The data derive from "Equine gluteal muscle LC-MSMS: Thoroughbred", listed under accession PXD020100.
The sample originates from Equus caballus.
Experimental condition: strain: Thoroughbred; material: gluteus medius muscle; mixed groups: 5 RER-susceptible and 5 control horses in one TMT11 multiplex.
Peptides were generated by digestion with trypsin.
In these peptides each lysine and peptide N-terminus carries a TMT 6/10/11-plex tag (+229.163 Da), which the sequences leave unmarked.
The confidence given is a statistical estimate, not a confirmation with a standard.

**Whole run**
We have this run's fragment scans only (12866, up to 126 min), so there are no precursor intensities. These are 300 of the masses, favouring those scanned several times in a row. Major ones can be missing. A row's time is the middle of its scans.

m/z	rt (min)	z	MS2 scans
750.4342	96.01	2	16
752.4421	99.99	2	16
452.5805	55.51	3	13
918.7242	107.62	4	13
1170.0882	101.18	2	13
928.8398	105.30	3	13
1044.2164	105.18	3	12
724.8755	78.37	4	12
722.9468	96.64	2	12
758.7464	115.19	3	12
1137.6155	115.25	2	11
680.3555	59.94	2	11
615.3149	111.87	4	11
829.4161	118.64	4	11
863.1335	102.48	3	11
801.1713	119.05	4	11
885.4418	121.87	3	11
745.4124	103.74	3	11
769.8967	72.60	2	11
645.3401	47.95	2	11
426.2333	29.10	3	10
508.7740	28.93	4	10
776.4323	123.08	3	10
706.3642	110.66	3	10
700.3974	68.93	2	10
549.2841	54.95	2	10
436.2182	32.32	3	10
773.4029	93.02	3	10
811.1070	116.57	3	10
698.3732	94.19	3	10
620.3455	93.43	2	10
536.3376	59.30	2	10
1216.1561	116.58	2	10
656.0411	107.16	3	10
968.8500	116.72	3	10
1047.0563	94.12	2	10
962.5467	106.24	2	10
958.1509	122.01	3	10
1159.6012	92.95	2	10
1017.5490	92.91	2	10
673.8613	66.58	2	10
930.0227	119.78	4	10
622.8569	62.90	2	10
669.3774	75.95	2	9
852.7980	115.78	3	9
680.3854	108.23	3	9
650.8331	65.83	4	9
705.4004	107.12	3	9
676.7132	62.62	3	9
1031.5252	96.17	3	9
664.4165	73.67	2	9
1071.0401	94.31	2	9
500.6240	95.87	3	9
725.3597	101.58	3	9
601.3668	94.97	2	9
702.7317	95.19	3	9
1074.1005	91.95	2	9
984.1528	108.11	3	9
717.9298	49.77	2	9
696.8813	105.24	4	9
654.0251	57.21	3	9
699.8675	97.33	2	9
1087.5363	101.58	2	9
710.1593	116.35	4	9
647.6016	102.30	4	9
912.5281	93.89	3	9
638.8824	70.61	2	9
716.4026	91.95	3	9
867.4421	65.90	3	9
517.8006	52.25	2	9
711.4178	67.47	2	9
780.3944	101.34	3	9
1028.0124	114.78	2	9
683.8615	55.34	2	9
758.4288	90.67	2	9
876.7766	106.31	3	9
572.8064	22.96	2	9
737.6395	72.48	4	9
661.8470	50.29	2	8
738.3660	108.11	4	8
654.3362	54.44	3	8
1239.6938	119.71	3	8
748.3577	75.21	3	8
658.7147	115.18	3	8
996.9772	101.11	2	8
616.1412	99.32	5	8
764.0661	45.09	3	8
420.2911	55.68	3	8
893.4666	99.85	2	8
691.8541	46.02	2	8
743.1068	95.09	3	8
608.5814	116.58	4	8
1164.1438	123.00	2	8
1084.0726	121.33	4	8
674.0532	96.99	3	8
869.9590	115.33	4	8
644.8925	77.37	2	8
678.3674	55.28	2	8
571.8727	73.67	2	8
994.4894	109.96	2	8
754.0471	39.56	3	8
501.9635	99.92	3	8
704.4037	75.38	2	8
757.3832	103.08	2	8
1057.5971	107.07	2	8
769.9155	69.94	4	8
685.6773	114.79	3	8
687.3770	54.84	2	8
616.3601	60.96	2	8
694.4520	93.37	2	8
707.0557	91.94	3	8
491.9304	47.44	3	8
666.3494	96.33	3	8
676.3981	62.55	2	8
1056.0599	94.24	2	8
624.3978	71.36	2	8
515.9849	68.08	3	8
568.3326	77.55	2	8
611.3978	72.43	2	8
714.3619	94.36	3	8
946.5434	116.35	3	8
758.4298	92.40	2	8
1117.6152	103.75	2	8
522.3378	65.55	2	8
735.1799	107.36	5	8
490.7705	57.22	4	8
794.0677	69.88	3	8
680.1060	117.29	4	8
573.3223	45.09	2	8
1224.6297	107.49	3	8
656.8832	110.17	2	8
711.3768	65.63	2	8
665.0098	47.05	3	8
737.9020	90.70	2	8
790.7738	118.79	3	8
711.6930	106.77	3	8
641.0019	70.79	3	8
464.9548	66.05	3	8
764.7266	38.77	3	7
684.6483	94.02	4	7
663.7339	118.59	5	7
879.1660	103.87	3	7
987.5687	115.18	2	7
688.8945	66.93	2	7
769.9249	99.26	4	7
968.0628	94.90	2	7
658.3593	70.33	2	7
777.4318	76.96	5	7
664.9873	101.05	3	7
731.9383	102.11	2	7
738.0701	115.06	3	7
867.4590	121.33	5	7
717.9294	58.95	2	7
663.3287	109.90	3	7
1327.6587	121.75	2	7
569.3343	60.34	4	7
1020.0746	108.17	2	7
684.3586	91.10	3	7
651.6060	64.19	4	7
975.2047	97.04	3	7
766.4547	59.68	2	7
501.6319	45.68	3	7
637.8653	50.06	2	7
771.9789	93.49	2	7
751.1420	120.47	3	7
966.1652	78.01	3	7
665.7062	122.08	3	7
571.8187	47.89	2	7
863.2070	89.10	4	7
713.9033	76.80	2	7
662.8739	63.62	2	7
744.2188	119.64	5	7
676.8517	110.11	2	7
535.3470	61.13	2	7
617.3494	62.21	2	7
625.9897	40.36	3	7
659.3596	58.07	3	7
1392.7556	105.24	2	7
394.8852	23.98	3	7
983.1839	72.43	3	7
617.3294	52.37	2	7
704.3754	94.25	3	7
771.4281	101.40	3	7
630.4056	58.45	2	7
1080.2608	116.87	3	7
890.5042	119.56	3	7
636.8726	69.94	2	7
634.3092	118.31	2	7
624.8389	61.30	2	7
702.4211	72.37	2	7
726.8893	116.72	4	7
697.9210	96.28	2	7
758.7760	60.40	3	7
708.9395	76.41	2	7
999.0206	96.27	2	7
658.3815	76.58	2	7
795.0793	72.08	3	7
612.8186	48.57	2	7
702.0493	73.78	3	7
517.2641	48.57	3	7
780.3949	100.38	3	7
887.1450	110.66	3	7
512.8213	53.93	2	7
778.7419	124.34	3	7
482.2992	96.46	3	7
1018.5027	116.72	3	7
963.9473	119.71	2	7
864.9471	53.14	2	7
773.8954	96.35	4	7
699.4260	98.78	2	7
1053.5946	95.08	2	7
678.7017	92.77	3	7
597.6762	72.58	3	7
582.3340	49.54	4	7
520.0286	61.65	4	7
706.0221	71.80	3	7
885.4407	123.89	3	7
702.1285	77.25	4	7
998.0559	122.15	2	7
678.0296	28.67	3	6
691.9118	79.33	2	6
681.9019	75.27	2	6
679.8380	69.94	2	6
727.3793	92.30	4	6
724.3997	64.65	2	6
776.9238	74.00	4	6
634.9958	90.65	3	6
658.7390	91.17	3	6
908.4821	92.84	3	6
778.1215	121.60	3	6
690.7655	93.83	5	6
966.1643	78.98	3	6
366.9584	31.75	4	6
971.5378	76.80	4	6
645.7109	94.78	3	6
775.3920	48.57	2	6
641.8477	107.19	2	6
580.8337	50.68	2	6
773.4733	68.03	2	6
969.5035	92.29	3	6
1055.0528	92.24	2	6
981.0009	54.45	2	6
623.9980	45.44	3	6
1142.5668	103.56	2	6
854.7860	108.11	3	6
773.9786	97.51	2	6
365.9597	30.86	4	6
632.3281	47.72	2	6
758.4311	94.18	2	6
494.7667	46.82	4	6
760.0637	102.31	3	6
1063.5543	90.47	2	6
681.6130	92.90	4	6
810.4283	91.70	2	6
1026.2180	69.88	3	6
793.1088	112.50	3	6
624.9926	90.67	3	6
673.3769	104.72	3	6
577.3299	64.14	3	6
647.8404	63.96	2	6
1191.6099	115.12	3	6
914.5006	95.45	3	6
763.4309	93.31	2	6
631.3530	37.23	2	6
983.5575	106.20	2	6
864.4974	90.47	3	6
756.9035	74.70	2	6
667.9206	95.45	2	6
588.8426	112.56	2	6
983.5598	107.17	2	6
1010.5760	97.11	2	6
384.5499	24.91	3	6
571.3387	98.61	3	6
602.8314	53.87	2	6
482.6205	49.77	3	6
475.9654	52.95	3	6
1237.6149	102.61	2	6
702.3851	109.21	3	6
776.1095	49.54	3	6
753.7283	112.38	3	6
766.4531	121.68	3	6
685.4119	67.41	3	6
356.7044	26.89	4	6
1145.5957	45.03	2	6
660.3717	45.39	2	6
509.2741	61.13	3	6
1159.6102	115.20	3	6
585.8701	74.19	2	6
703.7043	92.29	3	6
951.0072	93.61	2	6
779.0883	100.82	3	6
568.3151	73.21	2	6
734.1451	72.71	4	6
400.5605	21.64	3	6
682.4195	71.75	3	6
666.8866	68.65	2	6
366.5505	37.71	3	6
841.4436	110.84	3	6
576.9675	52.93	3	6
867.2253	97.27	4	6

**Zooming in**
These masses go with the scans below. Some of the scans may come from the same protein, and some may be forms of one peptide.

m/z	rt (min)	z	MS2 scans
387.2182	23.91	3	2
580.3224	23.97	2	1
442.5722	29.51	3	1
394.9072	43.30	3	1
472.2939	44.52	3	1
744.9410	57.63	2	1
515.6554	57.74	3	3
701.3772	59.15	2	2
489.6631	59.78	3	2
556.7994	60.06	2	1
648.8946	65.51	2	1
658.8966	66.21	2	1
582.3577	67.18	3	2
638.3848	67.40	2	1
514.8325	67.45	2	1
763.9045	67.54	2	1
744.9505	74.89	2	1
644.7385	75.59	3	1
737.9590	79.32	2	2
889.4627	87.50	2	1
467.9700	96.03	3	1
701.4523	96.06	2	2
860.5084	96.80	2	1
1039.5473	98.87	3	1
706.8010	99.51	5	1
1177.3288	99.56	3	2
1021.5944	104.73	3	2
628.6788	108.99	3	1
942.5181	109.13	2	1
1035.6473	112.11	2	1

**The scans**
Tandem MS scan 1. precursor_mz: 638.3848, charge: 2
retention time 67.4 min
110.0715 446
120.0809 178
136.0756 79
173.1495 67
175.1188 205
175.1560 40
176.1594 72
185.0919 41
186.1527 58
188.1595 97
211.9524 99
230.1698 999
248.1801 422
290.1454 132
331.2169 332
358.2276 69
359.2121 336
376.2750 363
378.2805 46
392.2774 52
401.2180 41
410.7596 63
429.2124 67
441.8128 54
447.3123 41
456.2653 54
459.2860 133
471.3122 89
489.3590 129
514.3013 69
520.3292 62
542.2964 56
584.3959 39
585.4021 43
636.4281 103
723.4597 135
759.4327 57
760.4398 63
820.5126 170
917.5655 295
Call: EPPSFIK [99%]
Explained peaks: 376.2750 [y1] | 489.3590 [y2] | 636.4281 [y3] | 723.4597 [y4] | 820.5126 [y5] | 410.7596 [y5 2+] | 917.5655 [y6] | 459.2860 [y6 2+] | 359.2121 [b1] | 456.2653 [b2] | 331.2169 [a1] | 429.2124 [int(PPSF)] | 542.2964 [int(PPSFI)] | 120.0809 [imm F] | 230.1698 [tag ion]

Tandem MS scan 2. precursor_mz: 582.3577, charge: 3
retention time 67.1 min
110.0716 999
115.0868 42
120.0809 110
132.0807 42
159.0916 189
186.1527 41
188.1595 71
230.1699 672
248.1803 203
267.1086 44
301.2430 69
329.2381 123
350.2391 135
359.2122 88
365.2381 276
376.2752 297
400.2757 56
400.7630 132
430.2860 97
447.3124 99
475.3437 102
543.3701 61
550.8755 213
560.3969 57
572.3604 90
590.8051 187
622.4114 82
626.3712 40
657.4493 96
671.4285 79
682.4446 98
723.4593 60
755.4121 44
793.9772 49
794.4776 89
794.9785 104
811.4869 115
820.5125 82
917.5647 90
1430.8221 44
Call: VTLREPPTFVK [99%]
Explained peaks: 376.2752 [y1] | 475.3437 [y2] | 622.4114 [y3] | 723.4593 [y4] | 820.5125 [y5] | 917.5647 [y6] | 329.2381 [b1] | 430.2860 [b2] | 543.3701 [b3] | 350.2391 [b4 2+] | 682.4446 [b4-NH3] | 811.4869 [b5-NH3] | 301.2430 [a1] | 120.0809 [imm F] | 230.1699 [tag ion]

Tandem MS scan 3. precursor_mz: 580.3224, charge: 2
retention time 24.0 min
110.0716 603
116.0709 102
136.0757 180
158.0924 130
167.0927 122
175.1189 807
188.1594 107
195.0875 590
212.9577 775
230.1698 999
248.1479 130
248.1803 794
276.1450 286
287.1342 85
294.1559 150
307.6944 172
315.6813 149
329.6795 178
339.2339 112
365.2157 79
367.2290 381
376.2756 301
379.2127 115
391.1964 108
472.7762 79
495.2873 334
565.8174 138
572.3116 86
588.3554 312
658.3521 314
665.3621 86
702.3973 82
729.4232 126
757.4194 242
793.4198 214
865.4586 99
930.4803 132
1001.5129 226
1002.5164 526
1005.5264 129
Call: HQYVVER [99%]
Explained peaks: 175.1189 [y1] | 665.3621 [y5] | 793.4198 [y6] | 367.2290 [b1] | 495.2873 [b2] | 658.3521 [b3] | 757.4194 [b4] | 379.2127 [b4 2+] | 158.0924 [y1-NH3] | 287.1342 [y2-NH3] | 339.2339 [a1] | 729.4232 [a4] | 391.1964 [int(QYV)] | 110.0716 [imm H] | 136.0757 [imm Y] | 230.1698 [tag ion]

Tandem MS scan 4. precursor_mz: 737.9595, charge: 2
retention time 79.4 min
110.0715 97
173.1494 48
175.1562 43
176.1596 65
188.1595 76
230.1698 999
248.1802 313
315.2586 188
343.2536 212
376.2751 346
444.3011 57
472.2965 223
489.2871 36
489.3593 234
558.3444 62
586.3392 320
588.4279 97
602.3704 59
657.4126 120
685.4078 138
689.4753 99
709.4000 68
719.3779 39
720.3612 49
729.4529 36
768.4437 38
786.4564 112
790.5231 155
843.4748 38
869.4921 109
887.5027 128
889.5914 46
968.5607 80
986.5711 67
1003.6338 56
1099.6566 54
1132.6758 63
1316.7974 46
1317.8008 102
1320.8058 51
Call: IENVTTVLK [99%]
Explained peaks: 376.2751 [y1] | 489.3593 [y2] | 588.4279 [y3] | 689.4753 [y4] | 790.5231 [y5] | 889.5914 [y6] | 1003.6338 [y7] | 1132.6758 [y8] | 343.2536 [b1] | 472.2965 [b2] | 586.3392 [b3] | 685.4078 [b4] | 786.4564 [b5] | 887.5027 [b6] | 986.5711 [b7] | 1099.6566 [b8] | 768.4437 [b5-H2O] | 869.4921 [b6-H2O] | 968.5607 [b7-H2O] | 315.2586 [a1] | 444.3011 [a2] | 558.3444 [a3] | 657.4126 [a4] | 729.4529 [p-NH3 2+] | 230.1698 [tag ion]

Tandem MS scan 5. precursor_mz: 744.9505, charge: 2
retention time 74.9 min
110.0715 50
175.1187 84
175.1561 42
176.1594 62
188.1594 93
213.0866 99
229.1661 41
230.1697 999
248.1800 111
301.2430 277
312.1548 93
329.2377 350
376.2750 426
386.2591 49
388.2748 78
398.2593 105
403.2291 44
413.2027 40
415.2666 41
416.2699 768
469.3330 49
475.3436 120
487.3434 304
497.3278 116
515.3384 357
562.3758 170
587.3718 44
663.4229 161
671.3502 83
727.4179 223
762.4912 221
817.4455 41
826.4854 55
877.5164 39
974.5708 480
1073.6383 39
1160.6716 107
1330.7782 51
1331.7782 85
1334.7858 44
Call: VSVPDVTSVK [99%]
Explained peaks: 376.2750 [y1] | 475.3436 [y2] | 562.3758 [y3] | 663.4229 [y4] | 762.4912 [y5] | 877.5164 [y6] | 974.5708 [y7] | 1073.6383 [y8] | 1160.6716 [y9] | 329.2377 [b1] | 416.2699 [b2] | 515.3384 [b3] | 727.4179 [b5] | 826.4854 [b6] | 398.2593 [b2-H2O] | 497.3278 [b3-H2O] | 301.2430 [a1] | 388.2748 [a2] | 487.3434 [a3] | 213.0866 [int(PD)] | 312.1548 [int(VPD)] | 413.2027 [int(PDVT)] | 230.1697 [tag ion]

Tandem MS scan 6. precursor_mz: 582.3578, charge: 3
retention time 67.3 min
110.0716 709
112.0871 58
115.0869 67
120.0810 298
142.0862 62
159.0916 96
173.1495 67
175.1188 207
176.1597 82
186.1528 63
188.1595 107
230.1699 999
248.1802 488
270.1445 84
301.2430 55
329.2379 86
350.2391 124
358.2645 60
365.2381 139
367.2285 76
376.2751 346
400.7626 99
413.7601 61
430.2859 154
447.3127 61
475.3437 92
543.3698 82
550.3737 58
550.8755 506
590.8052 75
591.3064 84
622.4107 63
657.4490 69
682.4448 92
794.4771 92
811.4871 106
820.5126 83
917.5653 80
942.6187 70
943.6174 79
The same precursor as scan 2 and at about the same time. Shared peaks include scan 2's b2, b3, b4 2+, y1, y2, y3, y5 and y6.
Call: VTLREPPTFVK [99%]
Explained peaks: 376.2751 [y1] | 475.3437 [y2] | 622.4107 [y3] | 820.5126 [y5] | 917.5653 [y6] | 329.2379 [b1] | 430.2859 [b2] | 543.3698 [b3] | 350.2391 [b4 2+] | 358.2645 [y1-H2O] | 682.4448 [b4-NH3] | 811.4871 [b5-NH3] | 301.2430 [a1] | 112.0871 [imm R-NH3] | 120.0810 [imm F] | 230.1699 [tag ion]

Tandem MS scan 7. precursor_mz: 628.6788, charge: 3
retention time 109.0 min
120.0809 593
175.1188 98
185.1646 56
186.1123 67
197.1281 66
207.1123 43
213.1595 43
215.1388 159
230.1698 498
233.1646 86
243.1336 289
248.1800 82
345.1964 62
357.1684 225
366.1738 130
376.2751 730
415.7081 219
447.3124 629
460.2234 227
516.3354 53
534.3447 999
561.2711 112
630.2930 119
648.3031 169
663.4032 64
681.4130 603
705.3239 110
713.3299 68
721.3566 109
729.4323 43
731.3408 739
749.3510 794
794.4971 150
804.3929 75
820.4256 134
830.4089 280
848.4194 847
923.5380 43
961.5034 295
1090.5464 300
Call: DDTSTVLELFSAK [99%]
Explained peaks: 376.2751 [y1] | 447.3124 [y2] | 534.3447 [y3] | 681.4130 [y4] | 794.4971 [y5] | 923.5380 [y6] | 345.1964 [b1] | 460.2234 [b2] | 561.2711 [b3] | 648.3031 [b4] | 749.3510 [b5] | 848.4194 [b6] | 961.5034 [b7] | 1090.5464 [b8] | 516.3354 [y3-H2O] | 663.4032 [y4-H2O] | 630.2930 [b4-H2O] | 731.3408 [b5-H2O] | 830.4089 [b6-H2O] | 721.3566 [a5] | 820.4256 [a6] | 185.1646 [int(VL-CO)] | 213.1595 [int(VL)] | 215.1388 [int(LE-CO)] | 243.1336 [int(LE)] | 120.0809 [imm F] | 230.1698 [tag ion]

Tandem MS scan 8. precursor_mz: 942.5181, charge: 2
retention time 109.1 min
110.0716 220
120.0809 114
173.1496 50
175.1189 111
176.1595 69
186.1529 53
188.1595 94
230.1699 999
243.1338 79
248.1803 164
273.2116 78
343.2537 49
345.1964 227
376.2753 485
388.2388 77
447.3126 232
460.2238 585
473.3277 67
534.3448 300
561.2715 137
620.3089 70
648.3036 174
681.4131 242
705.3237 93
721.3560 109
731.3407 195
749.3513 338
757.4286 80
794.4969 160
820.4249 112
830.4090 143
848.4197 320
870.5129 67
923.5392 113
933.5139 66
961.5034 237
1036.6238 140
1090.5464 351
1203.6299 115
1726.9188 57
The same neutral mass as scan 7, at another charge and at about the same time. Shared peaks include scan 7's b7, b8, y1, y2, y3, y4, y5 and y6.
Call: DDTSTVLELFSAK [99%]
Explained peaks: 376.2753 [y1] | 447.3126 [y2] | 534.3448 [y3] | 681.4131 [y4] | 794.4969 [y5] | 923.5392 [y6] | 1036.6238 [y7] | 345.1964 [b1] | 460.2238 [b2] | 561.2715 [b3] | 648.3036 [b4] | 749.3513 [b5] | 848.4197 [b6] | 961.5034 [b7] | 1090.5464 [b8] | 1203.6299 [b9] | 731.3407 [b5-H2O] | 830.4090 [b6-H2O] | 620.3089 [a4] | 721.3560 [a5] | 820.4249 [a6] | 933.5139 [p-H2O 2+] | 243.1338 [int(LE)] | 120.0809 [imm F] | 230.1699 [tag ion]

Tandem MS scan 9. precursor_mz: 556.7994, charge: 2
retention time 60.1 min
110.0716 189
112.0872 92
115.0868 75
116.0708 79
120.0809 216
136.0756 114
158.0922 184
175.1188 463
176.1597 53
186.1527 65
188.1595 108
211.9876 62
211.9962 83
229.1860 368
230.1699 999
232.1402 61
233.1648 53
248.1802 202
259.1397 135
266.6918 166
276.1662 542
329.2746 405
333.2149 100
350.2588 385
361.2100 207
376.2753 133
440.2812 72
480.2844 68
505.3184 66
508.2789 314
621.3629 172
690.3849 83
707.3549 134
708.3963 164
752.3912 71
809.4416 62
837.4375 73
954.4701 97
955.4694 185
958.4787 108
Call: MFISETR [99%]
Explained peaks: 175.1188 [y1] | 276.1662 [y2] | 752.3912 [y6] | 361.2100 [b1] | 508.2789 [b2] | 621.3629 [b3] | 708.3963 [b4] | 837.4375 [b5] | 158.0922 [y1-NH3] | 259.1397 [y2-NH3] | 690.3849 [b4-H2O] | 333.2149 [a1] | 480.2844 [a2] | 809.4416 [a5] | 112.0872 [imm R-NH3] | 120.0809 [imm F] | 230.1699 [tag ion]

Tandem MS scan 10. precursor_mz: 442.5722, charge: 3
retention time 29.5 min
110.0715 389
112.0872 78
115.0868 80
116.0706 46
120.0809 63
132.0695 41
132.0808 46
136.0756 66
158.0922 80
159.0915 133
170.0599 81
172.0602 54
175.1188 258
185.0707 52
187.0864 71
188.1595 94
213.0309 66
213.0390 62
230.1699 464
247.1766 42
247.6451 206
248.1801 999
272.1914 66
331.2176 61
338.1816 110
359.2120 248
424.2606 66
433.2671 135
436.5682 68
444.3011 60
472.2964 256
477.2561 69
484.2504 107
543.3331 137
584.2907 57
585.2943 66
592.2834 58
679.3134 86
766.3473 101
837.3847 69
Call: EIASSDRYR [99%]
Explained peaks: 175.1188 [y1] | 338.1816 [y2] | 247.6451 [y3 2+] | 484.2504 [y8 2+] | 359.2120 [b1] | 472.2964 [b2] | 543.3331 [b3] | 158.0922 [y1-NH3] | 477.2561 [y3-NH3] | 592.2834 [y4-NH3] | 679.3134 [y5-NH3] | 766.3473 [y6-NH3] | 837.3847 [y7-NH3] | 331.2176 [a1] | 444.3011 [a2] | 436.5682 [p-H2O 3+] | 112.0872 [imm R-NH3] | 136.0756 [imm Y] | 230.1699 [tag ion]

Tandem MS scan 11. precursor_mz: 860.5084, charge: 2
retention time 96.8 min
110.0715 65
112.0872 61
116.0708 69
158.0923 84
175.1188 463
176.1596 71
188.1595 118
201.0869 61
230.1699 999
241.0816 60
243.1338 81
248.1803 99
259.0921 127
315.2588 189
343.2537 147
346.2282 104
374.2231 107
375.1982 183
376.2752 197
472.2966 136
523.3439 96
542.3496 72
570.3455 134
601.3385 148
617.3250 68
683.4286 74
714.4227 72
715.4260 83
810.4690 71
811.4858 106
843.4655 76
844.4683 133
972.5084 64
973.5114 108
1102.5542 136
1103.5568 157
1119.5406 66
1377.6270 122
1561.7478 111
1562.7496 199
Call: GSPVIQVTWFK [99%]
Explained peaks: 376.2752 [y1] | 523.3439 [y2] | 810.4690 [y4] | 374.2231 [b2] | 570.3455 [b4] | 683.4286 [b5] | 811.4858 [b6] | 346.2282 [a2] | 542.3496 [a4] | 230.1699 [tag ion]
Likely interfering peptide: IEELEEEIEAER, 2+, precursor 859.43. Ions: 175.1188 [y1] | 375.1982 [y3] | 472.2966 [b2] | 601.3385 [b3] | 617.3250 [y5] | 714.4227 [b4] | 843.4655 [b5] | 972.5084 [b6]

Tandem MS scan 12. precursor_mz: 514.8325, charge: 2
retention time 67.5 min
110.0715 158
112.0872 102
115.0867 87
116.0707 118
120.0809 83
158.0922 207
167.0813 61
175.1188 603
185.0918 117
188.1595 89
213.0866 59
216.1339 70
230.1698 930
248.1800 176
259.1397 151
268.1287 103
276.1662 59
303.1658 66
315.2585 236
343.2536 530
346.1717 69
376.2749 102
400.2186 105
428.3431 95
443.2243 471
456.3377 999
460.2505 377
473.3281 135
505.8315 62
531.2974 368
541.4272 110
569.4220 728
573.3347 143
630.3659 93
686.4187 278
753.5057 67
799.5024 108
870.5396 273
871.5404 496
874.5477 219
Call: LLIPSTR [99%]
Explained peaks: 175.1188 [y1] | 276.1662 [y2] | 460.2505 [y4] | 573.3347 [y5] | 686.4187 [y6] | 343.2536 [b1] | 456.3377 [b2] | 569.4220 [b3] | 753.5057 [b5] | 158.0922 [y1-NH3] | 259.1397 [y2-NH3] | 346.1717 [y3-NH3] | 443.2243 [y4-NH3] | 315.2585 [a1] | 428.3431 [a2] | 541.4272 [a3] | 505.8315 [p-H2O 2+] | 167.0813 [int(PS-H2O)] | 185.0918 [int(PS)] | 112.0872 [imm R-NH3] | 230.1698 [tag ion]

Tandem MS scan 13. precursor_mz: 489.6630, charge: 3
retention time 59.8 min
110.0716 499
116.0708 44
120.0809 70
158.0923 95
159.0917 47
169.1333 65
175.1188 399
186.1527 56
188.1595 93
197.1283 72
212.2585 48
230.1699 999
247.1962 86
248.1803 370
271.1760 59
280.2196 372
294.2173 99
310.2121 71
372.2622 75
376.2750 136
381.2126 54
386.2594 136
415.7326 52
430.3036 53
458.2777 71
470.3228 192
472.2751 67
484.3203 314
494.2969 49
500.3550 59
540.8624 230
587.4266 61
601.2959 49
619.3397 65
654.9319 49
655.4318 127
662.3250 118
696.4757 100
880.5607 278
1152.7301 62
Call: KPSPVLVLR [99%]
Explained peaks: 175.1188 [y1] | 500.3550 [y4] | 696.4757 [y6] | 880.5607 [y8] | 587.4266 [b1] | 294.2173 [b1 2+] | 386.2594 [b3 2+] | 484.3203 [b5 2+] | 540.8624 [b6 2+] | 158.0923 [y1-NH3] | 271.1760 [y2-NH3] | 310.2121 [int(PVL)] | 381.2126 [int(PSPV)] | 494.2969 [int(PSPVL)] | 230.1699 [tag ion]

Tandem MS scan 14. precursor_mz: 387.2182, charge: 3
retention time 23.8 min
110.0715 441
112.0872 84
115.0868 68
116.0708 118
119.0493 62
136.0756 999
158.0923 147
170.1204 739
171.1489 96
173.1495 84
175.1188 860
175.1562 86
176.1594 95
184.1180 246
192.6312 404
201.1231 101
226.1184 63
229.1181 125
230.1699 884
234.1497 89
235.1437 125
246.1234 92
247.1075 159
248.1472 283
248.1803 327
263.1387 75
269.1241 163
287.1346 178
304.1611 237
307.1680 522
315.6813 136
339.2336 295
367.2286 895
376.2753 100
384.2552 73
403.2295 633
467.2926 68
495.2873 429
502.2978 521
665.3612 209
The same neutral mass as scan 3, at another charge and at about the same time. Shared peaks include that scan's b1, b2, y1 and y5.
Call: HQYVVER [99%]
Explained peaks: 175.1188 [y1] | 304.1611 [y2] | 403.2295 [y3] | 502.2978 [y4] | 665.3612 [y5] | 367.2286 [b1] | 184.1180 [b1 2+] | 495.2873 [b2] | 248.1472 [b2 2+] | 158.0923 [y1-NH3] | 287.1346 [y2-NH3] | 339.2336 [a1] | 467.2926 [a2] | 201.1231 [int(VE-CO)] | 229.1181 [int(VE)] | 235.1437 [int(YV-CO)] | 263.1387 [int(YV)] | 110.0715 [imm H] | 112.0872 [imm R-NH3] | 136.0756 [imm Y] | 230.1699 [tag ion]

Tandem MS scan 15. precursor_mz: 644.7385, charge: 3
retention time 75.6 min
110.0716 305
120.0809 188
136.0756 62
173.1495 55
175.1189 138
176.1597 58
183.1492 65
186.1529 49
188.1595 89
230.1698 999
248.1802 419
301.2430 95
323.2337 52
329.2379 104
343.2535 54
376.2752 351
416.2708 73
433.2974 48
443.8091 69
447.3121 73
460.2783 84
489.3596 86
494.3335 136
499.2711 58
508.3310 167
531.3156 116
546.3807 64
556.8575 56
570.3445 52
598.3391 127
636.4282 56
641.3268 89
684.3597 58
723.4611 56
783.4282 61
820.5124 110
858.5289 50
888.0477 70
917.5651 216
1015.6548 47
Against scan 1, this peptide measures about 656.44 Da heavier. Recurring here: scan 1's y1, y2, y3, y4, y5 and y6. Shifted by that mass: that scan's b1 to 1015.6548 (b5 here).
Call: VSLKEPPSFIK [99%]
Explained peaks: 376.2752 [y1] | 489.3596 [y2] | 636.4282 [y3] | 723.4611 [y4] | 820.5124 [y5] | 917.5651 [y6] | 329.2379 [b1] | 416.2708 [b2] | 443.8091 [b4 2+] | 1015.6548 [b5] | 508.3310 [b5 2+] | 556.8575 [b6 2+] | 301.2430 [a1] | 120.0809 [imm F] | 230.1698 [tag ion]

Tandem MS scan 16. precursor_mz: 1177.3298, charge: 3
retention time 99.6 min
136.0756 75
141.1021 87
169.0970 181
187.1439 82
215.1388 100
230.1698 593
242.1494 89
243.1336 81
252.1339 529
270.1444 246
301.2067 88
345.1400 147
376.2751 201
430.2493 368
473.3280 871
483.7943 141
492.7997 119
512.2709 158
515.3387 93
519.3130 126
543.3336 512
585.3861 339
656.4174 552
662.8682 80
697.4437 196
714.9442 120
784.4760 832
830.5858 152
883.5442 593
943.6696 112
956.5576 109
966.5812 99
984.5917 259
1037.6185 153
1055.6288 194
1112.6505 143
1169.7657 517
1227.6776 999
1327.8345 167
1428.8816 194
Call: AELIQVTAGDPATLEYTVTGTPELKPK [99%]
Explained peaks: 376.2751 [y1] | 473.3280 [y2] | 830.5858 [y3] | 943.6696 [y4] | 1169.7657 [y6] | 585.3861 [y6 2+] | 1327.8345 [y8] | 1428.8816 [y9] | 714.9442 [y9 2+] | 301.2067 [b1] | 430.2493 [b2] | 543.3336 [b3] | 656.4174 [b4] | 784.4760 [b5] | 883.5442 [b6] | 984.5917 [b7] | 1055.6288 [b8] | 1112.6505 [b9] | 1227.6776 [b10] | 966.5812 [b7-H2O] | 1037.6185 [b8-H2O] | 515.3387 [a3] | 141.1021 [int(PA-CO)] | 169.0970 [int(PA)] | 187.1439 [int(TL-CO)] | 215.1388 [int(TL)] | 242.1494 [int(IQ)] | 243.1336 [int(EL)] | 252.1339 [int(PAT-H2O)] | 270.1444 [int(PAT)] | 345.1400 [int(TAGD)] | 512.2709 [int(PATLE)] | 697.4437 [int(PELK)] | 136.0756 [imm Y] | 230.1698 [tag ion]

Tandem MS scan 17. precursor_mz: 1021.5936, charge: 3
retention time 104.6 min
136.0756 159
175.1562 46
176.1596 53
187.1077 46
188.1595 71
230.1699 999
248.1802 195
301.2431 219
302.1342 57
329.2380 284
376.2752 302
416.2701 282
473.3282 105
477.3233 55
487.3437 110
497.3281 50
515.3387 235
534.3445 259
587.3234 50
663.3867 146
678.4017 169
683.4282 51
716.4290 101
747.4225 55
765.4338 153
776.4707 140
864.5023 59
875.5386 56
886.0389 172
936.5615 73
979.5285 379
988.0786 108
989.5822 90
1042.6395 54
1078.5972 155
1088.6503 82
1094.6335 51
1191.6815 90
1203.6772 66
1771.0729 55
Call: VSVYSVDVITPLKDVNVIEGTK [99%]
Explained peaks: 376.2752 [y1] | 477.3233 [y2] | 534.3445 [y3] | 663.3867 [y4] | 776.4707 [y5] | 875.5386 [y6] | 989.5822 [y7] | 1088.6503 [y8] | 1203.6772 [y9] | 1771.0729 [y12] | 886.0389 [y12 2+] | 936.5615 [y13 2+] | 1042.6395 [y15 2+] | 329.2380 [b1] | 416.2701 [b2] | 515.3387 [b3] | 678.4017 [b4] | 765.4338 [b5] | 864.5023 [b6] | 979.5285 [b7] | 1078.5972 [b8] | 1191.6815 [b9] | 988.0786 [b14 2+] | 1094.6335 [b16 2+] | 497.3281 [b3-H2O] | 747.4225 [b5-H2O] | 301.2431 [a1] | 487.3437 [a3] | 187.1077 [int(SV)] | 302.1342 [int(SVD)] | 683.4282 [int(PLKD)] | 136.0756 [imm Y] | 230.1699 [tag ion]

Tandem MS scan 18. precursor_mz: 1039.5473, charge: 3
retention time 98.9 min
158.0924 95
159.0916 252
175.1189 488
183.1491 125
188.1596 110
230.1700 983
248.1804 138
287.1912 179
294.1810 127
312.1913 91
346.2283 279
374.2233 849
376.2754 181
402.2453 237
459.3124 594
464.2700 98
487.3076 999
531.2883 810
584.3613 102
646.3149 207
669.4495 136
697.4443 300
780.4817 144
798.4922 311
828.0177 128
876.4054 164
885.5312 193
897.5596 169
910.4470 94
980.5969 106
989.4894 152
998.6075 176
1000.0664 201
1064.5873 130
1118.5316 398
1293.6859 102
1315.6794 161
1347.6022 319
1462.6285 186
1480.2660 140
Call: GSLPITVTWLKDNDEITEDENIR [99%]
Explained peaks: 175.1189 [y1] | 402.2453 [y3] | 531.2883 [y4] | 646.3149 [y5] | 876.4054 [y7] | 989.4894 [y8] | 1118.5316 [y9] | 1347.6022 [y11] | 1462.6285 [y12] | 910.4470 [y13 2+] | 1315.6794 [y20 2+] | 287.1912 [b1] | 374.2233 [b2] | 487.3076 [b3] | 584.3613 [b4] | 697.4443 [b5] | 798.4922 [b6] | 897.5596 [b7] | 998.6075 [b8] | 828.0177 [b11 2+] | 885.5312 [b12 2+] | 1000.0664 [b14 2+] | 1064.5873 [b15 2+] | 1293.6859 [b19 2+] | 158.0924 [y1-NH3] | 780.4817 [b6-H2O] | 980.5969 [b8-H2O] | 346.2283 [a2] | 459.3124 [a3] | 669.4495 [a5] | 294.1810 [int(PIT-H2O)] | 312.1913 [int(PIT)] | 159.0916 [imm W] | 230.1700 [tag ion]

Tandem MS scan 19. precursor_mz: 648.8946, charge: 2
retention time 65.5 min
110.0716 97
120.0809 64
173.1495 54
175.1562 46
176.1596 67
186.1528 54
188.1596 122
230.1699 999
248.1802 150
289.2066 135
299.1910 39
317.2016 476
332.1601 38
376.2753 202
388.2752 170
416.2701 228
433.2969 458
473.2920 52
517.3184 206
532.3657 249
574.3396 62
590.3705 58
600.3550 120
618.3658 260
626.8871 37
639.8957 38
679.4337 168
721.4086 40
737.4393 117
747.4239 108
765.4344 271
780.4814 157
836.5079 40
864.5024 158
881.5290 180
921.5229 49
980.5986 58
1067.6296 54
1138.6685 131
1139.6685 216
Call: SVTTFVGK [99%]
Explained peaks: 376.2753 [y1] | 433.2969 [y2] | 532.3657 [y3] | 679.4337 [y4] | 780.4814 [y5] | 881.5290 [y6] | 980.5986 [y7] | 317.2016 [b1] | 416.2701 [b2] | 517.3184 [b3] | 618.3658 [b4] | 765.4344 [b5] | 864.5024 [b6] | 921.5229 [b7] | 600.3550 [b4-H2O] | 747.4239 [b5-H2O] | 289.2066 [a1] | 388.2752 [a2] | 590.3705 [a4] | 737.4393 [a5] | 836.5079 [a6] | 639.8957 [p-H2O 2+] | 120.0809 [imm F] | 230.1699 [tag ion]

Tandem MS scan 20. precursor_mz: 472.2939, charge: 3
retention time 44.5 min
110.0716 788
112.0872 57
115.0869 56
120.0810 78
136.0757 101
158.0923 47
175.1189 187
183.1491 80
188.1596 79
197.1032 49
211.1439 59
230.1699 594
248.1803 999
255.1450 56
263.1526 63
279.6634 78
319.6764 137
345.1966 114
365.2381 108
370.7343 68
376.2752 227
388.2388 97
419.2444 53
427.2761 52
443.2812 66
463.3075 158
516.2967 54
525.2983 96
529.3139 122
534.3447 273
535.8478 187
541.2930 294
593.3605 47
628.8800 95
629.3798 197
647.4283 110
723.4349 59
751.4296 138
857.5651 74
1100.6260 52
Call: DGRPLIASK [99%]
Explained peaks: 376.2752 [y1] | 463.3075 [y2] | 534.3447 [y3] | 647.4283 [y4] | 857.5651 [y6] | 535.8478 [y8 2+] | 345.1966 [b1] | 279.6634 [b3 2+] | 541.2930 [b3-NH3] | 319.6764 [b4-NH3 2+] | 751.4296 [b5-NH3] | 112.0872 [imm R-NH3] | 230.1699 [tag ion]

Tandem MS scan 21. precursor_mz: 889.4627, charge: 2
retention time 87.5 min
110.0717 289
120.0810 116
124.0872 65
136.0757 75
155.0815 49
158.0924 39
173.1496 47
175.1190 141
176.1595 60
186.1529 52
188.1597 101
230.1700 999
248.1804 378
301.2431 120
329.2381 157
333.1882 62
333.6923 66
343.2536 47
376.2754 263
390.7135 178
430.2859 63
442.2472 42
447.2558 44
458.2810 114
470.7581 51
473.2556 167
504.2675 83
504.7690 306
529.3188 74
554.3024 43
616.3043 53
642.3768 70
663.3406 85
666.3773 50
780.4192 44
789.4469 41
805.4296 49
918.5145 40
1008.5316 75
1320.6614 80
Call: VEPSYLMLPGESAR [99%]
Explained peaks: 175.1190 [y1] | 333.1882 [y3] | 616.3043 [y6] | 1320.6614 [y12] | 329.2381 [b1] | 458.2810 [b2] | 805.4296 [b5] | 918.5145 [b6] | 158.0924 [y1-NH3] | 301.2431 [a1] | 430.2859 [a2] | 136.0757 [imm Y] | 230.1700 [tag ion]

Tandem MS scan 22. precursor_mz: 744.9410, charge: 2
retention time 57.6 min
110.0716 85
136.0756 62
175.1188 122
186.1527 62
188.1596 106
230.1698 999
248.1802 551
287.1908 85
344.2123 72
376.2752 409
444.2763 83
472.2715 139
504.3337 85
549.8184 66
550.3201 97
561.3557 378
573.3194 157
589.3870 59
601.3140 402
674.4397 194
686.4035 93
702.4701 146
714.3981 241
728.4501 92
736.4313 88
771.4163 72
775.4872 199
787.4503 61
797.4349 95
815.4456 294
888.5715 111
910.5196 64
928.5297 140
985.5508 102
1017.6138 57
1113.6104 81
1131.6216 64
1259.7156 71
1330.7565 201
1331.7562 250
Call: GGQELTLGQK [99%]
Explained peaks: 376.2752 [y1] | 504.3337 [y2] | 561.3557 [y3] | 674.4397 [y4] | 775.4872 [y5] | 888.5715 [y6] | 1017.6138 [y7] | 287.1908 [b1] | 344.2123 [b2] | 472.2715 [b3] | 601.3140 [b4] | 714.3981 [b5] | 815.4456 [b6] | 928.5297 [b7] | 985.5508 [b8] | 1113.6104 [b9] | 797.4349 [b6-H2O] | 910.5196 [b7-H2O] | 444.2763 [a3] | 573.3194 [a4] | 686.4035 [a5] | 787.4503 [a6] | 736.4313 [p-NH3 2+] | 230.1698 [tag ion]

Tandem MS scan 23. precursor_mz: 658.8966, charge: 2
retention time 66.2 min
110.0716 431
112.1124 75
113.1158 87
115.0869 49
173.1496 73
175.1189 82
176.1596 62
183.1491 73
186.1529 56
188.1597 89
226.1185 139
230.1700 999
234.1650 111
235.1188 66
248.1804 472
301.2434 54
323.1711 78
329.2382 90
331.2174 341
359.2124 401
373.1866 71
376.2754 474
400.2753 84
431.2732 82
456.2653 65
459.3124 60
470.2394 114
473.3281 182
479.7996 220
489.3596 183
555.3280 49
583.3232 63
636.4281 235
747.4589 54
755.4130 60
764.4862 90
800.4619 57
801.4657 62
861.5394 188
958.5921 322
Call: EPPQFIK [99%]
Explained peaks: 376.2754 [y1] | 489.3596 [y2] | 636.4281 [y3] | 764.4862 [y4] | 861.5394 [y5] | 431.2732 [y5 2+] | 958.5921 [y6] | 479.7996 [y6 2+] | 359.2124 [b1] | 456.2653 [b2] | 747.4589 [y4-NH3] | 331.2174 [a1] | 226.1185 [int(PQ)] | 323.1711 [int(PPQ)] | 373.1866 [int(PQF)] | 470.2394 [int(PPQF)] | 583.3232 [int(PPQFI)] | 230.1700 [tag ion]

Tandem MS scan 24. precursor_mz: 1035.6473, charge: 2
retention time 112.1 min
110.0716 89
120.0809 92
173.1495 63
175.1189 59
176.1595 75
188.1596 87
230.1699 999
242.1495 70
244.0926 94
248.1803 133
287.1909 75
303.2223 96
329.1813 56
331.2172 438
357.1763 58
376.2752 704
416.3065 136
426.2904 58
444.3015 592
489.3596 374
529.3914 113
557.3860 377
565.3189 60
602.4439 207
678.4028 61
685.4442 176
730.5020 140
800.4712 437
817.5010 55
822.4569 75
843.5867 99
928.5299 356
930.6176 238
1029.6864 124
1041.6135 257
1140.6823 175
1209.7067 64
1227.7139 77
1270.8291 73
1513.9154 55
Call: TLIQDQLVSLQILK [99%]
Explained peaks: 376.2752 [y1] | 489.3596 [y2] | 602.4439 [y3] | 730.5020 [y4] | 843.5867 [y5] | 930.6176 [y6] | 1029.6864 [y7] | 1270.8291 [y9] | 1513.9154 [y11] | 331.2172 [b1] | 444.3015 [b2] | 557.3860 [b3] | 685.4442 [b4] | 800.4712 [b5] | 928.5299 [b6] | 1041.6135 [b7] | 1140.6823 [b8] | 1227.7139 [b9] | 426.2904 [b2-H2O] | 1209.7067 [b9-H2O] | 303.2223 [a1] | 416.3065 [a2] | 529.3914 [a3] | 242.1495 [int(IQ)] | 244.0926 [int(QD)] | 329.1813 [int(SLQ)] | 357.1763 [int(IQD)] | 230.1699 [tag ion]

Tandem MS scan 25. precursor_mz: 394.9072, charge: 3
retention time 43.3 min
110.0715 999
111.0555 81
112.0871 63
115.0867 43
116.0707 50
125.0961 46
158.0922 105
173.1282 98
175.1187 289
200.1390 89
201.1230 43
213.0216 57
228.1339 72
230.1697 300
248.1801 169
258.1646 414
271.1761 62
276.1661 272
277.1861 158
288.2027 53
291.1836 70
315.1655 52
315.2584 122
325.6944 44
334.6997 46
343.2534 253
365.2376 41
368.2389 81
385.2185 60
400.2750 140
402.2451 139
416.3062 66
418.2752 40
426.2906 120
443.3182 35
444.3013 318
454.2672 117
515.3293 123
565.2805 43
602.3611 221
Call: LTHSLNIR [99%]
Explained peaks: 175.1187 [y1] | 288.2027 [y2] | 402.2451 [y3] | 515.3293 [y4] | 602.3611 [y5] | 343.2534 [b1] | 444.3013 [b2] | 291.1836 [b3 2+] | 334.6997 [b4 2+] | 158.0922 [y1-NH3] | 271.1761 [y2-NH3] | 385.2185 [y3-NH3] | 426.2906 [b2-H2O] | 325.6944 [b4-H2O 2+] | 315.2584 [a1] | 416.3062 [a2] | 173.1282 [int(SL-CO)] | 200.1390 [int(LN-CO)] | 201.1230 [int(SL)] | 228.1339 [int(LN)] | 315.1655 [int(SLN)] | 110.0715 [imm H] | 112.0871 [imm R-NH3] | 230.1697 [tag ion]

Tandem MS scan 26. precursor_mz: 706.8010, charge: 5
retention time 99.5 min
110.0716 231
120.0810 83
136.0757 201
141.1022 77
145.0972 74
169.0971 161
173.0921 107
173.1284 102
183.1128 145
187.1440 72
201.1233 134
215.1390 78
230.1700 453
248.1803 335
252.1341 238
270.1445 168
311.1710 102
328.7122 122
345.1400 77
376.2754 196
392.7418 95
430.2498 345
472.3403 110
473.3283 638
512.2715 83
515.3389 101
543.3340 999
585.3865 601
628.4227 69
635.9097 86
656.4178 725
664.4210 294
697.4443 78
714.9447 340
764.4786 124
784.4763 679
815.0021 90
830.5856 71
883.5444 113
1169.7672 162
Same neutral mass as scan 16, in a different charge state and at about the same time. Recurring here: that scan's b5, b6, y1, y2, y3, y6, y6 2+ and y9 2+.
Call: AELIQVTAGDPATLEYTVTGTPELKPK [99%]
Explained peaks: 376.2754 [y1] | 473.3283 [y2] | 830.5856 [y3] | 472.3403 [y4 2+] | 1169.7672 [y6] | 585.3865 [y6 2+] | 635.9097 [y7 2+] | 664.4210 [y8 2+] | 714.9447 [y9 2+] | 764.4786 [y10 2+] | 815.0021 [y11 2+] | 430.2498 [b2] | 543.3340 [b3] | 656.4178 [b4] | 784.4763 [b5] | 883.5444 [b6] | 515.3389 [a3] | 628.4227 [a4] | 141.1022 [int(PA-CO)] | 145.0972 [int(TA-CO)] | 169.0971 [int(PA)] | 173.0921 [int(TA)] | 173.1284 [int(VT-CO)] | 183.1128 [int(VT-H2O)] | 187.1440 [int(TL-CO)] | 201.1233 [int(VT)] | 215.1390 [int(TL)] | 252.1341 [int(PAT-H2O)] | 270.1445 [int(PAT)] | 345.1400 [int(TAGD)] | 512.2715 [int(PATLE)] | 697.4443 [int(PELK)] | 136.0757 [imm Y] | 230.1700 [tag ion]

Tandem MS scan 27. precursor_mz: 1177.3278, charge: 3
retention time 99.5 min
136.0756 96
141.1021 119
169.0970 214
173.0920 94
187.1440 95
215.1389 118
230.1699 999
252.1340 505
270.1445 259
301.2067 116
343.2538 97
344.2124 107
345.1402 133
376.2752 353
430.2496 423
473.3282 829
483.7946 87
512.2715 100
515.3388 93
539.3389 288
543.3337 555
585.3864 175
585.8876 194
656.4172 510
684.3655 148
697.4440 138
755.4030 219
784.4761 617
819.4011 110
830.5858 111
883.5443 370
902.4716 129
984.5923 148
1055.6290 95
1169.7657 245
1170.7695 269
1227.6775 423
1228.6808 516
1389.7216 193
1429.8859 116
The same precursor as scan 16 and at about the same time. The peaks in common include that scan's b7, b8, b10, y1, y2, y3, y6 and y6 2+.
Call: AELIQVTAGDPATLEYTVTGTPELKPK [99%]
Explained peaks: 376.2752 [y1] | 473.3282 [y2] | 830.5858 [y3] | 1169.7657 [y6] | 585.3864 [y6 2+] | 301.2067 [b1] | 430.2496 [b2] | 543.3337 [b3] | 656.4172 [b4] | 784.4761 [b5] | 883.5443 [b6] | 984.5923 [b7] | 1055.6290 [b8] | 1227.6775 [b10] | 515.3388 [a3] | 141.1021 [int(PA-CO)] | 169.0970 [int(PA)] | 173.0920 [int(TA)] | 187.1440 [int(TL-CO)] | 215.1389 [int(TL)] | 252.1340 [int(PAT-H2O)] | 270.1445 [int(PAT)] | 345.1402 [int(TAGD)] | 512.2715 [int(PATLE)] | 697.4440 [int(PELK)] | 136.0756 [imm Y] | 230.1699 [tag ion] | 585.8876 [y6 2+ isotope] | 1170.7695 [y6 isotope] | 1228.6808 [b10 isotope]

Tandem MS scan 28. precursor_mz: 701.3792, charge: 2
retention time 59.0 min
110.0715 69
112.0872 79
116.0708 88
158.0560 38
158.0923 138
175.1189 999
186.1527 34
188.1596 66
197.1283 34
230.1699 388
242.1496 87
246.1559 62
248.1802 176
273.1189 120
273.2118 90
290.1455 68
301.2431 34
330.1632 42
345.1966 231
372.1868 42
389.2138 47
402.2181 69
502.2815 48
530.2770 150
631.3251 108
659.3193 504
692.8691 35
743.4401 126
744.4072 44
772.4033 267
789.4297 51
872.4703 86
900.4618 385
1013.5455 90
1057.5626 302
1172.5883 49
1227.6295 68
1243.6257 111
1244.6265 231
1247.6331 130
Call: DGQELQIVDR [99%]
Explained peaks: 175.1189 [y1] | 290.1455 [y2] | 389.2138 [y3] | 743.4401 [y6] | 1057.5626 [y9] | 345.1966 [b1] | 402.2181 [b2] | 530.2770 [b3] | 659.3193 [b4] | 772.4033 [b5] | 900.4618 [b6] | 1013.5455 [b7] | 1227.6295 [b9] | 158.0923 [y1-NH3] | 273.1189 [y2-NH3] | 372.1868 [y3-NH3] | 502.2815 [a3] | 631.3251 [a4] | 744.4072 [a5] | 872.4703 [a6] | 692.8691 [p-NH3 2+] | 242.1496 [int(LQ)] | 112.0872 [imm R-NH3] | 230.1699 [tag ion]

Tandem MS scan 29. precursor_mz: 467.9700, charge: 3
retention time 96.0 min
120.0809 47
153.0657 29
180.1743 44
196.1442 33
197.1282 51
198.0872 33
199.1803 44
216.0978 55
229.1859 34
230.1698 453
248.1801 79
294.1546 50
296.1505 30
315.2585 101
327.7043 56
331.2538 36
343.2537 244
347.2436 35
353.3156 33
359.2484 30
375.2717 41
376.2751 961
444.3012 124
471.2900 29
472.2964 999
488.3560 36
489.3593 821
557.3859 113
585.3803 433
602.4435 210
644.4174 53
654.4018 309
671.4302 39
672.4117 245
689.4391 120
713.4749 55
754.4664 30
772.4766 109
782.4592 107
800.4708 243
Call: LELSQLLK [99%]
Explained peaks: 376.2751 [y1] | 489.3593 [y2] | 602.4435 [y3] | 343.2537 [b1] | 472.2964 [b2] | 585.3803 [b3] | 672.4117 [b4] | 800.4708 [b5] | 359.2484 [y1-NH3] | 713.4749 [y4-NH3] | 654.4018 [b4-H2O] | 782.4592 [b5-H2O] | 315.2585 [a1] | 444.3012 [a2] | 557.3859 [a3] | 644.4174 [a4] | 772.4766 [a5] | 198.0872 [int(SQ-H2O)] | 216.0978 [int(SQ)] | 230.1698 [tag ion]

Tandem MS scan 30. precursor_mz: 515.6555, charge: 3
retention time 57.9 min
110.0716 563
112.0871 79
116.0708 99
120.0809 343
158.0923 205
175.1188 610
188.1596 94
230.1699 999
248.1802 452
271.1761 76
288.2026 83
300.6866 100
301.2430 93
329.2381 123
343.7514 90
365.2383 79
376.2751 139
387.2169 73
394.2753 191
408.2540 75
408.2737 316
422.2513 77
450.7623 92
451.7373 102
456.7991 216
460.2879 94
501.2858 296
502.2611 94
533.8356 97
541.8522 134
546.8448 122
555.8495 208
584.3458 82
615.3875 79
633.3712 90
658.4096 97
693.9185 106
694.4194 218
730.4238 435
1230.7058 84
Call: VKEPPTFIR [99%]
Explained peaks: 175.1188 [y1] | 288.2026 [y2] | 633.3712 [y5] | 730.4238 [y6] | 329.2381 [b1] | 343.7514 [b2 2+] | 408.2737 [b3 2+] | 456.7991 [b4 2+] | 555.8495 [b6 2+] | 158.0923 [y1-NH3] | 271.1761 [y2-NH3] | 546.8448 [b6-H2O 2+] | 301.2430 [a1] | 112.0871 [imm R-NH3] | 120.0809 [imm F] | 230.1699 [tag ion]

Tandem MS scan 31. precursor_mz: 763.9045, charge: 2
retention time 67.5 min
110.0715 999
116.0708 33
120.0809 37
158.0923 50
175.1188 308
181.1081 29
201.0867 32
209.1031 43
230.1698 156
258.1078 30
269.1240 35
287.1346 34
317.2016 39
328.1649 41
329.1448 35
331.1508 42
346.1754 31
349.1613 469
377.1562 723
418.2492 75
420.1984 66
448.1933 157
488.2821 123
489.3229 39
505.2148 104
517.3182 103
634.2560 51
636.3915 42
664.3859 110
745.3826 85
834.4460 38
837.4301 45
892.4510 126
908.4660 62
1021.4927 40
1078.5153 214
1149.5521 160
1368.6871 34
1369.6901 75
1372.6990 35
Call: STFQGSAPFTVR [90%]
Explained peaks: 175.1188 [y1] | 834.4460 [y8] | 317.2016 [b1] | 418.2492 [b2] | 837.4301 [b6] | 908.4660 [b7] | 158.0923 [y1-NH3] | 120.0809 [imm F] | 230.1698 [tag ion]

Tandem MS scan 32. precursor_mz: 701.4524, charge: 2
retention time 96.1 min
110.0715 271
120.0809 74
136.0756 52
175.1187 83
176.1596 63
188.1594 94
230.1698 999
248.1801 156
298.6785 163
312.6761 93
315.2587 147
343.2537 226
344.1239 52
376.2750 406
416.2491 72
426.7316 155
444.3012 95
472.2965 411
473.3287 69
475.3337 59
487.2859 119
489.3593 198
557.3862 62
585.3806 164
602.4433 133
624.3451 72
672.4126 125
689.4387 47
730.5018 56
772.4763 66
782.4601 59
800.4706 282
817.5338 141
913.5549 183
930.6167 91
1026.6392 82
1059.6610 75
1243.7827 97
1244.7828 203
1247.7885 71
Same neutral mass as scan 29, in a different charge state and at about the same time. Recurring here: scan 29's b1, b2, b3, b4, b5, y1, y2 and y3.
Call: LELSQLLK [99%]
Explained peaks: 376.2750 [y1] | 489.3593 [y2] | 602.4433 [y3] | 730.5018 [y4] | 817.5338 [y5] | 930.6167 [y6] | 1059.6610 [y7] | 343.2537 [b1] | 472.2965 [b2] | 585.3806 [b3] | 672.4126 [b4] | 800.4706 [b5] | 913.5549 [b6] | 1026.6392 [b7] | 782.4601 [b5-H2O] | 315.2587 [a1] | 444.3012 [a2] | 557.3862 [a3] | 772.4763 [a5] | 230.1698 [tag ion]

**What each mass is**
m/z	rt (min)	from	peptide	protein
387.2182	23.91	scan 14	HQYVVER	TTN
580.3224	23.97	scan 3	HQYVVER	TTN
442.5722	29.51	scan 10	EIASSDRYR	TTN
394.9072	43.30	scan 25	LTHSLNIR	TTN
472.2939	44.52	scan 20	DGRPLIASK	TTN
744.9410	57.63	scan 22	GGQELTLGQK	TTN
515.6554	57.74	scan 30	VKEPPTFIR	TTN
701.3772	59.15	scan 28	DGQELQIVDR	TTN
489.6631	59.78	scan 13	KPSPVLVLR	TTN
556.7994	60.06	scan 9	MFISETR	TTN
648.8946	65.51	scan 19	SVTTFVGK	TTN
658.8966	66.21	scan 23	EPPQFIK	TTN
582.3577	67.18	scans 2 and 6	VTLREPPTFVK	TTN
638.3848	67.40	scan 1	EPPSFIK	TTN
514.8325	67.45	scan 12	LLIPSTR	TTN
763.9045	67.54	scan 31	STFQGSAPFTVR	TTN
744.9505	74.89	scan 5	VSVPDVTSVK	TTN
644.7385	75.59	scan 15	VSLKEPPSFIK	TTN
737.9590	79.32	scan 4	IENVTTVLK	TTN
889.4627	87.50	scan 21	VEPSYLMLPGESAR	TTN
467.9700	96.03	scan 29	LELSQLLK	TTN
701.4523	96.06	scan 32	LELSQLLK	TTN
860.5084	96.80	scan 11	GSPVIQVTWFK	TTN
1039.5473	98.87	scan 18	GSLPITVTWLKDNDEITEDENIR	TTN
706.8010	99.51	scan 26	AELIQVTAGDPATLEYTVTGTPELKPK	TTN
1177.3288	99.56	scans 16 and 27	AELIQVTAGDPATLEYTVTGTPELKPK	TTN
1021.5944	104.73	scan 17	VSVYSVDVITPLKDVNVIEGTK	TTN
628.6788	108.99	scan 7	DDTSTVLELFSAK	TTN
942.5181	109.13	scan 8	DDTSTVLELFSAK	TTN
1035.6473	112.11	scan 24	TLIQDQLVSLQILK	TTN

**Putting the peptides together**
- Scans 1, 2, 3, 4, 5, 6, 7, 8, 9, 10, 11, 12, 13, 14, 15, 16, 17, 18, 19, 20, 21, 22, 23, 24, 25, 26, 27, 28, 29, 30, 31 and 32: 26 peptides of Titin (TTN, A0A5F5PKC5). These scans cover residues 2299-2320, 2327-2336, 2880-2887, 2952-2961, 2973-2979, 3053-3059, 3064-3070, 3418-3425, 3602-3615, 3622-3632, 3688-3694, 3882-3908, 3912-3920, 4011-4019, 4086-4097, 4164-4171, 4300-4313, 4339-4349, 4370-4392, 4474-4483, 4678-4690, 4718-4733, 4810-4818, 4901-4911 and 4913-4921 of its 34359 residues.